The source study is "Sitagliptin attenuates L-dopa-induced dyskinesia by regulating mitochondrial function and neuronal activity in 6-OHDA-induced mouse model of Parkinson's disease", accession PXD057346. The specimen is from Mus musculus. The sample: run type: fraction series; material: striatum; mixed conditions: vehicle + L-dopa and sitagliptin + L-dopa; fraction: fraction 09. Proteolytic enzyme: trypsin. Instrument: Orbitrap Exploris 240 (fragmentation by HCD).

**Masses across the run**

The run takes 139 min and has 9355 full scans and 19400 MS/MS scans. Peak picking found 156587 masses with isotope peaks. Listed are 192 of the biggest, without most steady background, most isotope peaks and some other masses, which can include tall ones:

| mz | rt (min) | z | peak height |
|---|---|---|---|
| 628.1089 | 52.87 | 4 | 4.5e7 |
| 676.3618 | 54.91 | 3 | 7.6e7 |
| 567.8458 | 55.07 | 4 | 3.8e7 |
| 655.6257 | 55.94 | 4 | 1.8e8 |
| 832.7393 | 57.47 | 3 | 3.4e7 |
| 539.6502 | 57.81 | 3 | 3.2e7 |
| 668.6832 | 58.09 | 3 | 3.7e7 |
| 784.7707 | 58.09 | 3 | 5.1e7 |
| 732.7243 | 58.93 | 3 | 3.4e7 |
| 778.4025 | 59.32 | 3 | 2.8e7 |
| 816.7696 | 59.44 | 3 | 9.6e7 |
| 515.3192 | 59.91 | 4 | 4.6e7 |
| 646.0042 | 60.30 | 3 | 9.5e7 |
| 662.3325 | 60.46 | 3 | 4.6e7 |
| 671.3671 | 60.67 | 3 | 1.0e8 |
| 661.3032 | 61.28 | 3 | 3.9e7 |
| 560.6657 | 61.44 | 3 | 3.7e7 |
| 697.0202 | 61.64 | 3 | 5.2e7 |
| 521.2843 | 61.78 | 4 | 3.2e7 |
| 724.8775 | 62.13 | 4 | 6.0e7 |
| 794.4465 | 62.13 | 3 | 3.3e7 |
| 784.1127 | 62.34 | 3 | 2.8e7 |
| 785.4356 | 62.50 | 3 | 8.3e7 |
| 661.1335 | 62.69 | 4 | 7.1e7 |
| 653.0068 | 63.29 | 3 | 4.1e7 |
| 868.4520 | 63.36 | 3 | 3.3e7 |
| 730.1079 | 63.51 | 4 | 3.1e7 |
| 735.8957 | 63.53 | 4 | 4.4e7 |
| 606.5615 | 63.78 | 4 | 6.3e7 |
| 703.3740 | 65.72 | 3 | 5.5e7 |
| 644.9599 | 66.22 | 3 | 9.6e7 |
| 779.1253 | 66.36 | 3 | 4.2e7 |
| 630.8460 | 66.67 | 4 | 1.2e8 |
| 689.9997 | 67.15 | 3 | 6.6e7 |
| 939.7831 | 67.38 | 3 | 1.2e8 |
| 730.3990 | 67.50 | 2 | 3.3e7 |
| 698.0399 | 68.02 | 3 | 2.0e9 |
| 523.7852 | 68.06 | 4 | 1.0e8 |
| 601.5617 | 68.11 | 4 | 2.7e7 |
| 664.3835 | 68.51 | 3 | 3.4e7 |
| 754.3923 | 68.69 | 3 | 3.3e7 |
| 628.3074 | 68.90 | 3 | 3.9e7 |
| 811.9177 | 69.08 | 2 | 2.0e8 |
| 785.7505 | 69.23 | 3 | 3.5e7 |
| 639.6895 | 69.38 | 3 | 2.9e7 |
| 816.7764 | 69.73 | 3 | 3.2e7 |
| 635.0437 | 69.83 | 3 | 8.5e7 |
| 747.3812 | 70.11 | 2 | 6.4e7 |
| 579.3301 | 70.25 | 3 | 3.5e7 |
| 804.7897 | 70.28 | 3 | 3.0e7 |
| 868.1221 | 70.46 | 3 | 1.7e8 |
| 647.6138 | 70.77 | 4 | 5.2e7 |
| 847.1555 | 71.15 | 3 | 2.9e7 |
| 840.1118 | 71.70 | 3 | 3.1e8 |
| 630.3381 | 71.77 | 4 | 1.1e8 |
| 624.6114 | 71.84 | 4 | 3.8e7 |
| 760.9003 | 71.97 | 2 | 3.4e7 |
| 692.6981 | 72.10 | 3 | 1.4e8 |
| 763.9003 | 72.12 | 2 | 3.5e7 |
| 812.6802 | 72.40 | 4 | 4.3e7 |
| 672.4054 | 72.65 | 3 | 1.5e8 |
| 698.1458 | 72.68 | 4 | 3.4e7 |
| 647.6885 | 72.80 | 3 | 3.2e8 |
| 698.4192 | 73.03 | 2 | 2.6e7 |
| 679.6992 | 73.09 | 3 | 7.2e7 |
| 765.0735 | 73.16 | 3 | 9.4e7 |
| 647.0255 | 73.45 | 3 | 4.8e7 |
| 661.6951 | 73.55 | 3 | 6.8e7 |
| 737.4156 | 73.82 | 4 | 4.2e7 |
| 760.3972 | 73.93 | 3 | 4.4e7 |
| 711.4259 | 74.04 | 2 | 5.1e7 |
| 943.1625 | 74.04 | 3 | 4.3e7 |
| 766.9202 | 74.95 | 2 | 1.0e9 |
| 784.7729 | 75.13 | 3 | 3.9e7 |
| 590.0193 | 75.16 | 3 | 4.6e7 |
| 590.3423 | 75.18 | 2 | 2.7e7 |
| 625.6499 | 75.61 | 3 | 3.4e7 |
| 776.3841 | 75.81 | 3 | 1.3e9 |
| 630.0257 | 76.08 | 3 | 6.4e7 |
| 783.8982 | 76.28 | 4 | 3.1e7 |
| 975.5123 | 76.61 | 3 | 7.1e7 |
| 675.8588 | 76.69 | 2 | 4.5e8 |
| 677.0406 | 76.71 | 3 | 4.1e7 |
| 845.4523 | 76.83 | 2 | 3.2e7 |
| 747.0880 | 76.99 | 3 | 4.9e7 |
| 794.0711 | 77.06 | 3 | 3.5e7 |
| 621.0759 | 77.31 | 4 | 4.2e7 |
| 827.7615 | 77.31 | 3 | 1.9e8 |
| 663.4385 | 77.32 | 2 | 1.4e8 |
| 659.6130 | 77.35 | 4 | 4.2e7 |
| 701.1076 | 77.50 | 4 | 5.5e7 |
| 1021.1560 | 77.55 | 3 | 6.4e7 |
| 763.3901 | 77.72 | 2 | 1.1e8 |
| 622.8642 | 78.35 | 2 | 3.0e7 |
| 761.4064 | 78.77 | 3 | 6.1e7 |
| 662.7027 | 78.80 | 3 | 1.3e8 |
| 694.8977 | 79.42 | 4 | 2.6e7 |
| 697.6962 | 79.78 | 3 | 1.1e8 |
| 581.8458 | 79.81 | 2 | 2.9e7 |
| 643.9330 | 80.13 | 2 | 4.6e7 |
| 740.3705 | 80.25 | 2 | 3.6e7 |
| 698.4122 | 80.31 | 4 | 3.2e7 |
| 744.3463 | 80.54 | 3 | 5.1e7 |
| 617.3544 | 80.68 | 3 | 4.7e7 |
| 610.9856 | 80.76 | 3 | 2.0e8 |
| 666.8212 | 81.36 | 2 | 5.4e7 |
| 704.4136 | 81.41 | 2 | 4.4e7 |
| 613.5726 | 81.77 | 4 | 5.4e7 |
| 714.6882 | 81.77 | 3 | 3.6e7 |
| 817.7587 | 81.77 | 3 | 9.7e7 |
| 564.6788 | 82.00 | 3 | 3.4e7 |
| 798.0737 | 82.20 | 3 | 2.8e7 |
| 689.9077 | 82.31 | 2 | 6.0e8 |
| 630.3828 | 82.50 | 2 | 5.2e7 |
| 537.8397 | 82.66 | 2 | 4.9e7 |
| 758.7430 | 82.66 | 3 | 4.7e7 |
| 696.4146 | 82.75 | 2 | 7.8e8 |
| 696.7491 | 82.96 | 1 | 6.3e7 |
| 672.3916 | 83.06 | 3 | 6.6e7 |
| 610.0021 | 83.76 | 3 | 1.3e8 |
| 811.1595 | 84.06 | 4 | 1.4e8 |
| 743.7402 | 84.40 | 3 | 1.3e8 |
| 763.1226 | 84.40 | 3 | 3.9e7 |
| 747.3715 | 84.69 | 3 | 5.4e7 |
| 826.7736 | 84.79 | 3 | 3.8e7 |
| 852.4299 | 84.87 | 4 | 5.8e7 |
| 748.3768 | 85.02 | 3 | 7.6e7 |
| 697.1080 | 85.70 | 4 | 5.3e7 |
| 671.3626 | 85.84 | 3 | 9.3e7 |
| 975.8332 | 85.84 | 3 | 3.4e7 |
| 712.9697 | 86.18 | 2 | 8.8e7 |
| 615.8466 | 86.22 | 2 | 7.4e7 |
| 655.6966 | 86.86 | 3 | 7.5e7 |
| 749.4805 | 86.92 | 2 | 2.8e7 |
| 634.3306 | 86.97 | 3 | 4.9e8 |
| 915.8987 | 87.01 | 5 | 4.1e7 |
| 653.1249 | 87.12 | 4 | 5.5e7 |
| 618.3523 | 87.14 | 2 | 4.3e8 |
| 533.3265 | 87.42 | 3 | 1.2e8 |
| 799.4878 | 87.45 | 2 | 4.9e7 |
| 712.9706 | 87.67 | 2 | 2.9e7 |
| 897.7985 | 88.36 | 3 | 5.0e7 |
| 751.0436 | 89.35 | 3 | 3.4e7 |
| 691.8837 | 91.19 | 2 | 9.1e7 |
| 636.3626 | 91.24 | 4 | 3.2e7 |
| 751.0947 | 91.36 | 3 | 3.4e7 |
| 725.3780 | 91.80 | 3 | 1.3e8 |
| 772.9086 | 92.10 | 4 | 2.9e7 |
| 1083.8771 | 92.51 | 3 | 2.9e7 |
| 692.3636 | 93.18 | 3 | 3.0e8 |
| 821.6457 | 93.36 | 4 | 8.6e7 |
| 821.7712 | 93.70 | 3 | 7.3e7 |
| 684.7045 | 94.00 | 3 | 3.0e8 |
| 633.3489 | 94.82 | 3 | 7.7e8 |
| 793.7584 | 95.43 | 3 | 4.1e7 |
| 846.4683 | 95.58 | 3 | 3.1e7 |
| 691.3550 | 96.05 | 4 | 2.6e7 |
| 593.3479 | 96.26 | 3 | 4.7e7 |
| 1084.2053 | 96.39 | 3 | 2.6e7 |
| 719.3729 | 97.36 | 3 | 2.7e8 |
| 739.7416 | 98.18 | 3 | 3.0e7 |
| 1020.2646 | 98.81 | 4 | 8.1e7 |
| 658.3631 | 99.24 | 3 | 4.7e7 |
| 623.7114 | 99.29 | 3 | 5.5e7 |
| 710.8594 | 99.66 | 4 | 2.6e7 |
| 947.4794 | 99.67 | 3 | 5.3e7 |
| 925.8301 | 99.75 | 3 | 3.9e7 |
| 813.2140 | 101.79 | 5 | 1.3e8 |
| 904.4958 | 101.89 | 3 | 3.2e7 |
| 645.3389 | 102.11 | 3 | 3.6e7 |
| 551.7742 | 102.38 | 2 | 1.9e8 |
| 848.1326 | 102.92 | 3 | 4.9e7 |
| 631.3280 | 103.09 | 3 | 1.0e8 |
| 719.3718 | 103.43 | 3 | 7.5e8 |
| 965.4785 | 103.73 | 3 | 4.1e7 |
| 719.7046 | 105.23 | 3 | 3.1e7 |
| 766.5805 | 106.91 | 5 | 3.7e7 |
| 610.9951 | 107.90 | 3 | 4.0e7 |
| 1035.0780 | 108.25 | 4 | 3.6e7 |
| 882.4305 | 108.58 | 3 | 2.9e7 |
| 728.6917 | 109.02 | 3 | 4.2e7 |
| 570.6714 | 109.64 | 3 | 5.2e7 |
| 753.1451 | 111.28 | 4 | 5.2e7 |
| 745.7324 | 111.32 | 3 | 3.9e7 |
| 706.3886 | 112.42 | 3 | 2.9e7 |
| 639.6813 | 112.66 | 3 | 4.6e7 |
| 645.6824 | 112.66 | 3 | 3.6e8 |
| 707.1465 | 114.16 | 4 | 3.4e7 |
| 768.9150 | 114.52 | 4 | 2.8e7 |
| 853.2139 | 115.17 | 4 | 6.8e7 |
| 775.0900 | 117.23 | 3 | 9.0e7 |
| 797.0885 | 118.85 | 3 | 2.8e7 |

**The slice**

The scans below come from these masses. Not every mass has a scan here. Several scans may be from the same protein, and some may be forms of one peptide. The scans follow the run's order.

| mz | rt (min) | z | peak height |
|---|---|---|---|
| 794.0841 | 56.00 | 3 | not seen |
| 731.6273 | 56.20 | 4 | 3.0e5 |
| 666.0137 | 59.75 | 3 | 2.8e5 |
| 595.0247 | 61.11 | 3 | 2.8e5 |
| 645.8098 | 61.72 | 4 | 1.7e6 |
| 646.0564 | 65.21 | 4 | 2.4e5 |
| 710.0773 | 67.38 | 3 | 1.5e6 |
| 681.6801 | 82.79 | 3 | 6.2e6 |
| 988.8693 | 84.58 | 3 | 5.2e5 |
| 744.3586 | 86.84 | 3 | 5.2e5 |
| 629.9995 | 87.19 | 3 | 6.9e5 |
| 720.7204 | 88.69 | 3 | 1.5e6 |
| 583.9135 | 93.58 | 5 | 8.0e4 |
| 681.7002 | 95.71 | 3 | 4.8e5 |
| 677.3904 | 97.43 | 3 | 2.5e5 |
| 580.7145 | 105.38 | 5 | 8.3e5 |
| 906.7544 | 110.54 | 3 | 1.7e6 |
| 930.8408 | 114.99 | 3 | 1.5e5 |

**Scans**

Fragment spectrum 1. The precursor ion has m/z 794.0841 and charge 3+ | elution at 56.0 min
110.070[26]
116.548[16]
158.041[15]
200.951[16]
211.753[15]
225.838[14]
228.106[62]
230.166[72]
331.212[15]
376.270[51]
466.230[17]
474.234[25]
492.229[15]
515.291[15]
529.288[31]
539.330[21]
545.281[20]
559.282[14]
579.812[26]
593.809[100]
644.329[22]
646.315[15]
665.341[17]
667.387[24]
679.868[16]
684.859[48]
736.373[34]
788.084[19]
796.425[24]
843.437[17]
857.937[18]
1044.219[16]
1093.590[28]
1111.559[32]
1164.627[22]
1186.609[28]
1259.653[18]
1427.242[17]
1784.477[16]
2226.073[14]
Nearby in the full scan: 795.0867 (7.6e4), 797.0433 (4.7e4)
Peak labels:
230.166,whole tag
376.270,y1+
736.373,b12++
1093.590,y7+
474.234,b2+
796.425,y4+
667.387,y3+
644.329,b10++
1164.627,y8+
539.330,y2+
788.084,prec-H2O+++
466.230,b6++
646.315,b4+
331.212,a1+
559.282,b8++
Candidate peptides:
  [TMT6plex]-EDTAERSVVAPSLEQYK[TMT6plex]: 0.99

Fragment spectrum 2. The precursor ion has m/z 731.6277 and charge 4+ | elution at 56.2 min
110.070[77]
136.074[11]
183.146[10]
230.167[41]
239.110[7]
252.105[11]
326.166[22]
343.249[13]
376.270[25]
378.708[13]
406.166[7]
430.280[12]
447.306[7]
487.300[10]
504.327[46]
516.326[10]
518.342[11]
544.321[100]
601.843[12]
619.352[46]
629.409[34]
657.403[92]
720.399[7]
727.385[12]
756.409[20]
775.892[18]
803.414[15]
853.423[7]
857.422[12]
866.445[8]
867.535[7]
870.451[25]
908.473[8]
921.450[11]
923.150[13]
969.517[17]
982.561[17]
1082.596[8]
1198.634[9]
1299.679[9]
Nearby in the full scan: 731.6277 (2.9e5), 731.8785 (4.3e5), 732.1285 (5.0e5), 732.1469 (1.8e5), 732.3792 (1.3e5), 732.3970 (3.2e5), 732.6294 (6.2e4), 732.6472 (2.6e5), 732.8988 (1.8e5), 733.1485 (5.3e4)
Peak labels:
544.321,b3+
657.403,b4+
110.070,imm(H)
504.327,y2+
619.352,y3+
230.167,whole tag
629.409,a4+
870.451,y5+
376.270,y1+
326.166,internal-PLD
756.409,y4+
775.892,b12++
982.561,b7+
969.517,y6+
343.249,b1+
378.708,y4++
857.422,b13++
430.280,b2+
921.450,b14++
136.074,imm(Y)
252.105,internal-HN
487.300,y2-NH3+
516.326,a3+
1299.679,b10+
1198.634,b9+
1082.596,y7+
853.423,y5-NH3+
239.110,internal-TH
406.166,internal-NYQ
867.535,b6+
Candidate peptides:
  [TMT6plex]-ISNIPLDSETHNYQIVNHDQK[TMT6plex]: 0.99

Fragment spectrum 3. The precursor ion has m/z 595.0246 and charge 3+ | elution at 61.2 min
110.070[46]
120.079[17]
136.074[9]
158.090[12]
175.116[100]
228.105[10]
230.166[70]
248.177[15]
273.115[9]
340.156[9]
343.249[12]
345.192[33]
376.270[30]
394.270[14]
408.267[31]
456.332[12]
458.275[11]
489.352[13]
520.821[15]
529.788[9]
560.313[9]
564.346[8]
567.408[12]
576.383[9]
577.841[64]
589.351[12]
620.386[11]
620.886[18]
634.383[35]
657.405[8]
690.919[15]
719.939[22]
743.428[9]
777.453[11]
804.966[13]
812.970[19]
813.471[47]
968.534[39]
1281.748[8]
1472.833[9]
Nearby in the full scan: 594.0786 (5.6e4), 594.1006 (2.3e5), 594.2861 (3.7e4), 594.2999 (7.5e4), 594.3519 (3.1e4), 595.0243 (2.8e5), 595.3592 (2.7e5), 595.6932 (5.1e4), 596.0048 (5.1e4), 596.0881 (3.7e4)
Peak labels:
175.116,y1+
230.166,whole tag
577.841,b6++
968.534,y8+
634.383,b7++
345.192,b1+
408.267,b3++
719.939,y10++
520.821,b5++
690.919,b8++
158.090,y1-NH3+
589.351,prec-NH3+++
458.275,b2+
273.115,y2-NH3+
340.156,internal-PQN
743.428,y6+
Candidate peptides:
  [TMT6plex]-DLK[TMT6plex]PQNLLIN[Deamidated]R: 0.99

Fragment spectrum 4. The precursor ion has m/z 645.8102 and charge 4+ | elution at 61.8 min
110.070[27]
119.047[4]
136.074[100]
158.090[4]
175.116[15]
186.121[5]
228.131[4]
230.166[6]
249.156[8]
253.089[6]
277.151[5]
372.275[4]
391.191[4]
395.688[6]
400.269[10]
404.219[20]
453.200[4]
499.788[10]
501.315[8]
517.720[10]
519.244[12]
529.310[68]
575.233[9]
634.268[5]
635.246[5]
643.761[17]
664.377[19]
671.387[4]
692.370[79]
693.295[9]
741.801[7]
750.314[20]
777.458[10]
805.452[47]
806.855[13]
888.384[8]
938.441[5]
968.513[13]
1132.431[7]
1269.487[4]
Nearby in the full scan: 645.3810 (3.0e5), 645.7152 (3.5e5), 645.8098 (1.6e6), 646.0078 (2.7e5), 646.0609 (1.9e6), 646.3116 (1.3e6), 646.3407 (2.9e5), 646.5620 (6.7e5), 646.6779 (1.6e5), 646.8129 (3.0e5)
Peak labels:
136.074,imm(Y)
692.370,b4+
529.310,b3+
805.452,b5+
110.070,imm(H)
404.219,y3+
750.314,y12++
664.377,a4+
643.761,y10++
175.116,y1+
806.855,y13++
968.513,b6+
519.244,y4+
777.458,a5+
517.720,y8++
400.269,b2+
575.233,y9++
693.295,y11++
888.384,y14++
501.315,a3+
249.156,internal-YL-CO
1132.431,y9-NH3+
741.801,y12-NH3++
253.089,internal-HD
230.166,whole tag
395.688,y6++
635.246,y10-NH3++
277.151,internal-YL
634.268,y5+
453.200,y7++
228.131,internal-LN
372.275,a2+
1269.487,y10-NH3+
158.090,y1-NH3+
391.191,internal-YLN
Candidate peptides:
  [TMT6plex]-GLEYLYLNVHDEDRDDQTR: 0.99

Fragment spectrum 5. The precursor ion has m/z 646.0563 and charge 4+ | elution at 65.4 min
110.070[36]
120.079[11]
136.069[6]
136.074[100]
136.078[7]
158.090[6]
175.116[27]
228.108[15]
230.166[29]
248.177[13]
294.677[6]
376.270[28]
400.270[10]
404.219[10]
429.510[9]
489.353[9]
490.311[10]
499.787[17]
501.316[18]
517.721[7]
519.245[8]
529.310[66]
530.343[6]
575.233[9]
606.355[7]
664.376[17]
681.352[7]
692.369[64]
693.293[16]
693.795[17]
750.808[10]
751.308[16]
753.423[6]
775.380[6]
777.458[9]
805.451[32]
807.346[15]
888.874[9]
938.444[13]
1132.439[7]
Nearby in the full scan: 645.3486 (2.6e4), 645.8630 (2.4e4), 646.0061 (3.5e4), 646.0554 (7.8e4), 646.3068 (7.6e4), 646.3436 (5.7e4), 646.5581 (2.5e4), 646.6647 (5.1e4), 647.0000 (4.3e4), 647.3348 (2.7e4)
Relative to scan 4, this peptide measures about 0.98 Da heavier. The peaks in common include scan 4's b4+, b5+, y1+, y3+, y4+, y8++, y9++ and y11++. Moved by the same mass, divided by the ion's charge: scan 4's y12++ to 750.808, y13++ to 807.346, y14++ to 888.874.
Peak labels:
136.074,imm(Y)
529.310,b3+
692.369,b4+
110.070,imm(H)
805.451,b5+
230.166,whole tag
175.116,y1+
501.316,a3+
693.795,y11++ 13C
664.376,a4+
693.293,y11++
751.308,y12++ 13C
807.346,y13++
404.219,y3+
400.270,b2+
750.808,y12++
888.874,y14++
777.458,a5+
429.510,y10+++
575.233,y9++
519.245,y4+
517.721,y8++
1132.439,y9-NH3+
158.090,y1-NH3+
Candidate peptides:
  [TMT6plex]-GLEYLYLN[Deamidated]VHDEDRDDQTR: 0.90

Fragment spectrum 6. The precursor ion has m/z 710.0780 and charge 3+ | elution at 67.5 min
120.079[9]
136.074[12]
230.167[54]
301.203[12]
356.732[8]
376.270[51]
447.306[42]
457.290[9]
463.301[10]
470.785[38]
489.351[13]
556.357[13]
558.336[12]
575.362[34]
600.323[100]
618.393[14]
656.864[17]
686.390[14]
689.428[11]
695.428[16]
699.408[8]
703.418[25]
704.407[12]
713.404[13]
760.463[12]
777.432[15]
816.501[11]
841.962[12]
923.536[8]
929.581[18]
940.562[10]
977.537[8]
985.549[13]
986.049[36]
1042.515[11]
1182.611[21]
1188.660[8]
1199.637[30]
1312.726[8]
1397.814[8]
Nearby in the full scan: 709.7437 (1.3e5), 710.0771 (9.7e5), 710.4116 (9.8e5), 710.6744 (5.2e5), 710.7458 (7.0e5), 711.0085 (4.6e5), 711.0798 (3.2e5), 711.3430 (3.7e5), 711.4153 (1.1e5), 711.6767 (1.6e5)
Peak labels:
600.323,b10++
230.167,whole tag
376.270,y1+
447.306,y2+
470.785,b7++
575.362,y3+
1199.637,b10+
703.418,y4+
1182.611,b10-NH3+
929.581,y6+
656.864,b11++
695.428,b5-NH3+
777.432,b13++
686.390,y4-NH3+
556.357,b4+
713.404,b12++
301.203,b1+
558.336,y3-NH3+
704.407,prec-NH3+++
816.501,y5+
940.562,b7+
457.290,b3+
1312.726,b11+
1188.660,y9+
923.536,b7-NH3+
356.732,b5++
Candidate peptides:
  [TMT6plex]-AVGVRLDSGDLLQQAK[TMT6plex]: 0.99

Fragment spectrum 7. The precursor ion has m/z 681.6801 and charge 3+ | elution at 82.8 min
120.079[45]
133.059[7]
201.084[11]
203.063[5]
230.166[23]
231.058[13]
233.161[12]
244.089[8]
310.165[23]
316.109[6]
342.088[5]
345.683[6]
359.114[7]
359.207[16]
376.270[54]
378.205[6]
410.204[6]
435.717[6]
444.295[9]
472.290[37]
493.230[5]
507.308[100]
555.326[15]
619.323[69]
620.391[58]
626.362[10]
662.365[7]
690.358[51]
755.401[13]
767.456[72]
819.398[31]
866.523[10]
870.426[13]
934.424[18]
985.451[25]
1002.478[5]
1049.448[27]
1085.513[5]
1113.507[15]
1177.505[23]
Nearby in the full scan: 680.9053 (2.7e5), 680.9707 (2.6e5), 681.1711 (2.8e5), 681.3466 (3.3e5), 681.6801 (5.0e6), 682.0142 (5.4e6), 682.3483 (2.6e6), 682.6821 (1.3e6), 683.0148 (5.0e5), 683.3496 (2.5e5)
Peak labels:
507.308,y2+
767.456,y4+
619.323,b3+
620.391,y3+
376.270,y1+
690.358,b4+
120.079,imm(F)
472.290,b2+
819.398,b5+
1049.448,b7+
985.451,b7-CH4SO+
1177.505,b8+
230.166,whole tag
934.424,b6+
359.207,b1+
1113.507,b8-CH4SO+
555.326,b3-CH4SO+
231.058,internal-DD
755.401,b5-CH4SO+
870.426,b6-CH4SO+
201.084,internal-AE
626.362,b4-CH4SO+
866.523,y5+
444.295,a2+
244.089,internal-DQ
662.365,a4+
359.114,internal-DDQ
316.109,internal-AED
203.063,internal-DD-CO
Candidate peptides:
  [TMT6plex]-EIM[Oxidation]AEDDQVFLMK[TMT6plex]: 0.99

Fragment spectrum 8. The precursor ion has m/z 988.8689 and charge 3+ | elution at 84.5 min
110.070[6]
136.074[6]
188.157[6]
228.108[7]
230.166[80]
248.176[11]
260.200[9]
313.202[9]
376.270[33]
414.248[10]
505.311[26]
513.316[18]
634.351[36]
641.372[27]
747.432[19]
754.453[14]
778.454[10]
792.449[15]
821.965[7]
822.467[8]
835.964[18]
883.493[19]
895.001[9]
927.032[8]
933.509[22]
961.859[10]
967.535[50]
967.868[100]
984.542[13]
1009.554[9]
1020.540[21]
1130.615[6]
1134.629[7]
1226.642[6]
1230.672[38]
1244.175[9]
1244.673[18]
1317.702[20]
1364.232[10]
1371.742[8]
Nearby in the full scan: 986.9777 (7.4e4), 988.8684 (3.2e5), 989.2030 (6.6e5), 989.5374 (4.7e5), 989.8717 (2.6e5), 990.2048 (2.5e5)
Peak labels:
967.868,prec-CH4SO+++ 13C
230.166,whole tag
967.535,prec-CH4SO+++
1230.672,y8+
634.351,y3+
376.270,y1+
641.372,b4-CH4SO+
505.311,y2+
933.509,y5+
1020.540,y6+
1317.702,y9+
883.493,b6-CH4SO+
747.432,y4+
513.316,b3-CH4SO+
1244.673,y17++ 13C
754.453,b5-CH4SO+
984.542,b7-CH4SO+
414.248,b2-CH4SO+
895.001,y11++
1244.175,y17++
1009.554,y13++
1130.615,y15++
1226.642,b9-CH4SO+
Candidate peptides:
  [TMT6plex]-M[Oxidation]TVQLETQNK[TMT6plex]SPLSWIEEK[TMT6plex]: 0.99

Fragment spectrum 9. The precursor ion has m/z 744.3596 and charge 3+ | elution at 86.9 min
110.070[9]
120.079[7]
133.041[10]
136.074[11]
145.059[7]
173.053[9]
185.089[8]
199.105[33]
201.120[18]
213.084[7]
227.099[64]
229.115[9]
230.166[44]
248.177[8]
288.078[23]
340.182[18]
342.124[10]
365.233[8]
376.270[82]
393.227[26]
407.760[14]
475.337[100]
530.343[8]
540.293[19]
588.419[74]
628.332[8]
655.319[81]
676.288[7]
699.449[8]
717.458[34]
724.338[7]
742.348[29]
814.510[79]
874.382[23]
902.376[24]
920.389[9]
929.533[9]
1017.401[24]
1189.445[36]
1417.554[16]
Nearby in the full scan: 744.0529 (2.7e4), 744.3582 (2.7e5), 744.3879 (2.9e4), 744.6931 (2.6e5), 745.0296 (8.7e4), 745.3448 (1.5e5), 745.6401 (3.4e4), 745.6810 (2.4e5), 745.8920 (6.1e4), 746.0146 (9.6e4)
Peak labels:
475.337,y2+
376.270,y1+
655.319,b3+
814.510,y5+
588.419,y3+
227.099,internal-PE
230.166,whole tag
1189.445,b8+
717.458,y4+
199.105,internal-PE-CO
742.348,b4+
393.227,b1+
1017.401,b6+
902.376,b5+
288.078,internal-N[Deamidated]GD
874.382,a5+
540.293,b2+
340.182,internal-PEI
201.120,internal-DL-CO
1417.554,b10+
407.760,y5++
136.074,imm(Y)
133.041,imm(C(cam))
342.124,internal-DPE
173.053,internal-N[Deamidated]G
229.115,internal-DL
929.533,y6+
699.449,y4-H2O+
185.089,internal-DP-CO
365.233,a1+
145.059,internal-N[Deamidated]G-CO
120.079,imm(F)
213.084,internal-DP
724.338,b4-H2O+
Candidate peptides:
  [TMT6plex]-YFDSC[Carbamidomethyl]N[Deamidated]GDLDPEIVK[TMT6plex]: 0.99

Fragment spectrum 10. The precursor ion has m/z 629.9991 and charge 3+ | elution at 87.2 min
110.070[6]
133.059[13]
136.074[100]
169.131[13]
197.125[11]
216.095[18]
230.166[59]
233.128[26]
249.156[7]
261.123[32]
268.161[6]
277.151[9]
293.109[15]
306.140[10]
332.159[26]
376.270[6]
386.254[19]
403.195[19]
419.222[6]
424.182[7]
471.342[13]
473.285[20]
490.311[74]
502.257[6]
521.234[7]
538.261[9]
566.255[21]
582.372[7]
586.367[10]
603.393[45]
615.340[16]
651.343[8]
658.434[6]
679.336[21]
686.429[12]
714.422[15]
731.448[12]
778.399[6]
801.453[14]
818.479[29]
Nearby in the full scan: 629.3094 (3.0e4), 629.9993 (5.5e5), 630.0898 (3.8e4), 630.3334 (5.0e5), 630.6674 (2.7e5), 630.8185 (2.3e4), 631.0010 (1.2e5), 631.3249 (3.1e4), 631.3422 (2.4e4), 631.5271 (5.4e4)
Peak labels:
136.074,imm(Y)
490.311,y2+
230.166,whole tag
603.393,y3+
261.123,b2+
818.479,y5+
233.128,a2+
332.159,b3+
679.336,b6+
566.255,b5+
473.285,y2-NH3+
403.195,b4+
216.095,internal-SQ
615.340,b6-CH4SO+
293.109,internal-YE
714.422,y4-NH3+
801.453,y5-NH3+
133.059,y1+
471.342,internal-LK[TMT6plex]
686.429,internal-SQLK[TMT6plex]
731.448,y4+
197.125,b2-CH4SO+
586.367,y3-NH3+
306.140,internal-AAY
538.261,a5+
277.151,internal-YL
651.343,a6+
249.156,internal-YL-CO
502.257,b5-CH4SO+
419.222,internal-LAAY
778.399,b7-CH4SO+
268.161,b3-CH4SO+
Candidate peptides:
  M[Oxidation]LAAYLYEVSQLK[TMT6plex]N: 0.99

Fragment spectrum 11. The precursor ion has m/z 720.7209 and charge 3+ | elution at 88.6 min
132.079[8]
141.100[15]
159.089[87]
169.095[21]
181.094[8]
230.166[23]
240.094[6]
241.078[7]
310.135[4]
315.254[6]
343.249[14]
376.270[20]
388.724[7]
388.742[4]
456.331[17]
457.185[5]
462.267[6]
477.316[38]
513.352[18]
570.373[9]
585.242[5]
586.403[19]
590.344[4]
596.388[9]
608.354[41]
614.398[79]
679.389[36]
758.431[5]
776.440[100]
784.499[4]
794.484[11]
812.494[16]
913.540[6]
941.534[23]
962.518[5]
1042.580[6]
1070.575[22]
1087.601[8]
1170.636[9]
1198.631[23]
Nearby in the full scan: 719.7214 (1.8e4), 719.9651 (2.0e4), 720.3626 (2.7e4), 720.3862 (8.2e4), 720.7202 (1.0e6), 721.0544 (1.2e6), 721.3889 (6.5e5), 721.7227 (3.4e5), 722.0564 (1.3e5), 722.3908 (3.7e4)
Peak labels:
776.440,y5+
159.089,imm(W)
614.398,b4+
608.354,y3+
477.316,y2+
679.389,y4+
230.166,whole tag
941.534,b7+
1198.631,b9+
1070.575,b8+
169.095,internal-PA
376.270,y1+
586.403,a4+
513.352,b3+
456.331,b2+
812.494,b6+
141.100,internal-PA-CO
343.249,b1+
794.484,b6-H2O+
596.388,b4-H2O+
1170.636,a9+
388.724,y5++
913.540,a7+
1042.580,a8+
315.254,a1+
585.242,internal-PTEEQ
457.185,internal-PTEE
962.518,y6+
758.431,y5-H2O+
590.344,y3-H2O+
784.499,a6+
Candidate peptides:
  [TMT6plex]-LLGTPTEEQWPAMTK[TMT6plex]: 0.99

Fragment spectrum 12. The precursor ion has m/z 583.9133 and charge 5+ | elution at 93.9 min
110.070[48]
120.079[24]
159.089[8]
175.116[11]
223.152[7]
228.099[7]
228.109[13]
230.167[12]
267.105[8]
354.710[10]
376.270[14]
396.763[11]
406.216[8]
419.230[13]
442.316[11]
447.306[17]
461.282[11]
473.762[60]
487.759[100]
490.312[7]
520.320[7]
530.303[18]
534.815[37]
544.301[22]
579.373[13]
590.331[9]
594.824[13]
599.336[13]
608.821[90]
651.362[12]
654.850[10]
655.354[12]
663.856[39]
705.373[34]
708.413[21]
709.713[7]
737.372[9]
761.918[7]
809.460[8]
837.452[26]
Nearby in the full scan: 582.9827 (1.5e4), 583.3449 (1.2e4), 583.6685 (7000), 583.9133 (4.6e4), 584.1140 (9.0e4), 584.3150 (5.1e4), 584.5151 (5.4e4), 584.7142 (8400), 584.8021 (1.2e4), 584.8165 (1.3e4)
Peak labels:
487.759,b6++
608.821,b8++
110.070,imm(H)
663.856,y8++
534.815,y6++
705.373,y9-CH4SO++
837.452,b5+
120.079,imm(F)
544.301,b7++
708.413,b4+
419.230,b5++
579.373,b3+
599.336,y7++
230.167,whole tag
655.354,y8-H2O++ 13C
461.282,y5++
396.763,y4++
442.316,b2+
175.116,y1+
654.850,y8-H2O++
354.710,b4++
590.331,y7-H2O++
737.372,y9++
809.460,a5+
267.105,internal-HE
406.216,b8+++
Candidate peptides:
  [TMT6plex]-VLHEEHIELLM[Oxidation]EEFEFLK[TMT6plex]R: 0.99

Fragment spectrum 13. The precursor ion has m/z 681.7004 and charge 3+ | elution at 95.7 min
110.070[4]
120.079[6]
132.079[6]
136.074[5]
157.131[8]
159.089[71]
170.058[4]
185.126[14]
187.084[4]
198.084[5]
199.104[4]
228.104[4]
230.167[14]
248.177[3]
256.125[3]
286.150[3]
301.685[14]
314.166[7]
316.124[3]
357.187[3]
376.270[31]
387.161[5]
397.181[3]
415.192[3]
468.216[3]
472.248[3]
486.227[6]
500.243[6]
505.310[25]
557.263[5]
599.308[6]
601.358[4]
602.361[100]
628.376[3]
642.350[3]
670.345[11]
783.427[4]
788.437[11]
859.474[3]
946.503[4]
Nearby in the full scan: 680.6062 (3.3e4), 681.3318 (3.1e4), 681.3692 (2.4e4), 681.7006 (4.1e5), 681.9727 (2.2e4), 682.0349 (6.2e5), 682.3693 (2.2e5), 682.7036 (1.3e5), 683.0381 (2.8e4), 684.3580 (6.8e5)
Peak labels:
602.361,y3+
159.089,imm(W)
376.270,y1+
505.310,y2+
301.685,y3++
185.126,b2+
230.167,whole tag
670.345,b6+
788.437,y4+
157.131,a2+
314.166,b3+
500.243,b4+
486.227,internal-AEWV
599.308,b5+
387.161,internal-AEW
946.503,y6+
783.427,b7+
286.150,internal-WV
316.124,internal-EW
472.248,a4+
357.187,internal-WVA
397.181,internal-EWV-H2O
859.474,y5+
415.192,internal-EWV
642.350,a6+
Candidate peptides:
  LAEWVAIQSVSAWPEK[TMT6plex]: 0.99

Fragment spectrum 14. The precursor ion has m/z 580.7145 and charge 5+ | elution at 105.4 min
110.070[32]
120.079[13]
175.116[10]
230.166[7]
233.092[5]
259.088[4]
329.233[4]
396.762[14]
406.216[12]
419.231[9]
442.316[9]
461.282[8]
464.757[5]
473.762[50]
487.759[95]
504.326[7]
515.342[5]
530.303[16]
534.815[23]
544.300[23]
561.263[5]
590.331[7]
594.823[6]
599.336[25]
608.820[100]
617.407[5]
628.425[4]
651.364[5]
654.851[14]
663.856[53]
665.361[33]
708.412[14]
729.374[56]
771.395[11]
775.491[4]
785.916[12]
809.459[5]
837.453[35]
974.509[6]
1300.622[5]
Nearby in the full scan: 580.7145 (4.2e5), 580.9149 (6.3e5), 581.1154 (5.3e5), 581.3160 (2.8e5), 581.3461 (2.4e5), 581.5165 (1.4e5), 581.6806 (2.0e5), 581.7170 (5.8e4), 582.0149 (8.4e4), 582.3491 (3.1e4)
Relative to scan 12, this peptide measures about 15.99 Da lighter. The peaks in common include scan 12's b8++, b8+++, y1+, y4++, y5++, y6++, y7++ and y8++. Shifted by that mass, divided by the ion's charge: scan 12's y9++ to 729.374.
Peak labels:
608.820,b8++
487.759,b6++
729.374,y9++
663.856,y8++
837.453,b5+
665.361,b9++
110.070,imm(H)
599.336,y7++
544.300,b7++
534.815,y6++
708.412,b4+
396.762,y4++
654.851,y8-H2O++
120.079,imm(F)
785.916,y10++
406.216,b8+++
175.116,y1+
419.231,b5++
442.316,b2+
461.282,y5++
230.166,whole tag
590.331,y7-H2O++
974.509,b6+
515.342,y2-NH3+
809.459,a5+
775.491,y4-NH3+
259.088,internal-EE
329.233,b1+
628.425,y3-NH3+
Candidate peptides:
  [TMT6plex]-VLHEEHIELLMEEFEFLK[TMT6plex]R: 0.99

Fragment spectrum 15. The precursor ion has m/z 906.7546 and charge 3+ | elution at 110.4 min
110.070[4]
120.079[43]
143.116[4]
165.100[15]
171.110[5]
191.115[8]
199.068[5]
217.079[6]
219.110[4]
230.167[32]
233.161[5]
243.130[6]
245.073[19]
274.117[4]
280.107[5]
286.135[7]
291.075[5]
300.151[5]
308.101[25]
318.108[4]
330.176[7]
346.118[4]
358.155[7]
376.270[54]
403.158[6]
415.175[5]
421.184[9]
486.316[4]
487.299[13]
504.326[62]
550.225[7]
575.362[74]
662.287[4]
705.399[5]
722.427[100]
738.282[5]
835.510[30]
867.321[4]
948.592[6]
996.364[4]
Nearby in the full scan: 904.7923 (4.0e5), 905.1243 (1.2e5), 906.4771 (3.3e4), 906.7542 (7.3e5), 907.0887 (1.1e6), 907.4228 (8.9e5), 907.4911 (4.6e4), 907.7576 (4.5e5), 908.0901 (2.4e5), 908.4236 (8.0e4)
Peak labels:
722.427,y4+
575.362,y3+
504.326,y2+
376.270,y1+
120.079,imm(F)
230.167,whole tag
835.510,y5+
308.101,b2+
245.073,internal-DE
487.299,y2-NH3+
421.184,b3+
191.115,internal-FA-CO
358.155,internal-LDE
286.135,internal-GLD
550.225,b4+
948.592,y6+
243.130,internal-LE
403.158,internal-C[Carbamidomethyl]LE
217.079,internal-ES
738.282,b6+
300.151,internal-LEG
415.175,internal-EGLD
705.399,y4-NH3+
199.068,internal-ES-H2O
171.110,internal-GL
280.107,a2+
486.316,y2-H2O+
996.364,b8+
318.108,internal-EGM
143.116,internal-GL-CO
346.118,internal-EES
867.321,b7+
219.110,internal-FA
274.117,internal-C[Carbamidomethyl]L
Candidate peptides:
  FC[Carbamidomethyl]LEGMEESGSEGLDELIFAQK[TMT6plex]: 0.99

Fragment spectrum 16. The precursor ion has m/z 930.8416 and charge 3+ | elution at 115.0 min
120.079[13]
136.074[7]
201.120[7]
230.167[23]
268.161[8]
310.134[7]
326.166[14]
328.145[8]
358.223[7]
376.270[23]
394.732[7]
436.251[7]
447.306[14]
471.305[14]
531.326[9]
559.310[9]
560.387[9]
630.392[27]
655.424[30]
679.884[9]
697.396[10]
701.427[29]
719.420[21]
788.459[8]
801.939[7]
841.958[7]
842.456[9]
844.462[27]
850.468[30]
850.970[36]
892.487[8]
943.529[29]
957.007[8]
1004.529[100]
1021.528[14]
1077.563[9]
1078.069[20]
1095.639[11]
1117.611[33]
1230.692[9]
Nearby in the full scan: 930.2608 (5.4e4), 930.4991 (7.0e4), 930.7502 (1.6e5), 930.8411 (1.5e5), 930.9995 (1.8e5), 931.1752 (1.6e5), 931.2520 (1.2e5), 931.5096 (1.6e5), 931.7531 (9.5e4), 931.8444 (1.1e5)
Peak labels:
655.424,y4-CH4SO+
943.529,b6+
844.462,b5+
230.167,whole tag
376.270,y1+
719.420,y4+
471.305,b2+
326.166,internal-PLD
120.079,imm(F)
1095.639,y8-CH4SO+
697.396,b4+
328.145,internal-PTE
358.223,b1+
310.134,internal-PTE-H2O
136.074,imm(Y)
Candidate peptides:
  [TMT6plex]-QLPEFVPLDYSIPTEIPVM[Oxidation]K[TMT6plex]: 0.90
Likely interfering peptide: [TMT6plex]-LSTVASTDILATVLEEM[Oxidation]PPFPERESSILAK[TMT6plex] [z=4] - y2+ 447.306, b3+ 531.326, y3+ 560.387, b4+ 630.392, b5+ 701.427, b6+ 788.459, b8+ 1004.529, b9+ 1117.611, b10+ 1230.692

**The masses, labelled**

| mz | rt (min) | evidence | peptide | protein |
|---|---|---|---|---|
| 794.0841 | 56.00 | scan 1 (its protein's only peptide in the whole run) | [TMT6plex]-EDTAERSVVAPSLEQYK[TMT6plex] | Pmch (rests on one peptide) |
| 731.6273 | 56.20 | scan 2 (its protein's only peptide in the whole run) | [TMT6plex]-ISNIPLDSETHNYQIVNHDQK[TMT6plex] | Kbtbd7 (rests on one peptide) |
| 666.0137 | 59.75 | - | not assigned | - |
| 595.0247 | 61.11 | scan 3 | [TMT6plex]-DLK[TMT6plex]PQNLLIN[Deamidated]R | Cdk5 |
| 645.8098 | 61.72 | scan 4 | [TMT6plex]-GLEYLYLNVHDEDRDDQTR | Dync1li1 |
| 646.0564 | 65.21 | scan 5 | [TMT6plex]-GLEYLYLN[Deamidated]VHDEDRDDQTR | Dync1li1 |
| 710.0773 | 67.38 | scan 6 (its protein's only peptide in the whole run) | [TMT6plex]-AVGVRLDSGDLLQQAK[TMT6plex] | Naprt (rests on one peptide) |
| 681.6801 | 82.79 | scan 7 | [TMT6plex]-EIM[Oxidation]AEDDQVFLMK[TMT6plex] | Dync1li1 |
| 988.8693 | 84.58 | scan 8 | [TMT6plex]-M[Oxidation]TVQLETQNK[TMT6plex]SPLSWIEEK[TMT6plex] | Blvra |
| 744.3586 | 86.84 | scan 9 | [TMT6plex]-YFDSC[Carbamidomethyl]N[Deamidated]GDLDPEIVK[TMT6plex] | Cdk5 |
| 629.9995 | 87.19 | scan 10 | M[Oxidation]LAAYLYEVSQLK[TMT6plex]N | Cndp2 |
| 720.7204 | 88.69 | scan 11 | [TMT6plex]-LLGTPTEEQWPAMTK[TMT6plex] | Cdk5 |
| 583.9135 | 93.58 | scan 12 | [TMT6plex]-VLHEEHIELLM[Oxidation]EEFEFLK[TMT6plex]R | Blvra |
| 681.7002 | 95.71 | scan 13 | LAEWVAIQSVSAWPEK[TMT6plex] | Cndp2 |
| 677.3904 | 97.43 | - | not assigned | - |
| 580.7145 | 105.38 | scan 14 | [TMT6plex]-VLHEEHIELLMEEFEFLK[TMT6plex]R | Blvra |
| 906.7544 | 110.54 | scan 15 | FC[Carbamidomethyl]LEGMEESGSEGLDELIFAQK[TMT6plex] | Cndp2 |
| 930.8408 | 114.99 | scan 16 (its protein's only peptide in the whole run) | [TMT6plex]-QLPEFVPLDYSIPTEIPVM[Oxidation]K[TMT6plex] | Mrps30 (rests on one peptide) |

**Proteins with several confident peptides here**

- Scans 3, 9 and 11: 3 peptides of Cyclin-dependent kinase 5 (Cdk5, P49615). These scans cover residues 90-104, 126-136 and 218-232 of its 292 residues.
- Scans 4, 5 and 7: 2 peptides of Cytoplasmic dynein 1 light intermediate chain 1 (Dync1li1, Q8R1Q8). These scans cover residues 98-116 and 366-378 of its 523 residues.
- Scans 8, 12 and 14: 2 peptides of Biliverdin reductase A (Blvra, Q9CY64). These scans cover residues 119-137 and 200-218 of its 295 residues.
- Scans 10, 13 and 15: 3 peptides of Cytosolic non-specific dipeptidase (Cndp2, Q9D1A2). These scans cover residues 22-37, 160-181 and 462-475 of its 475 residues.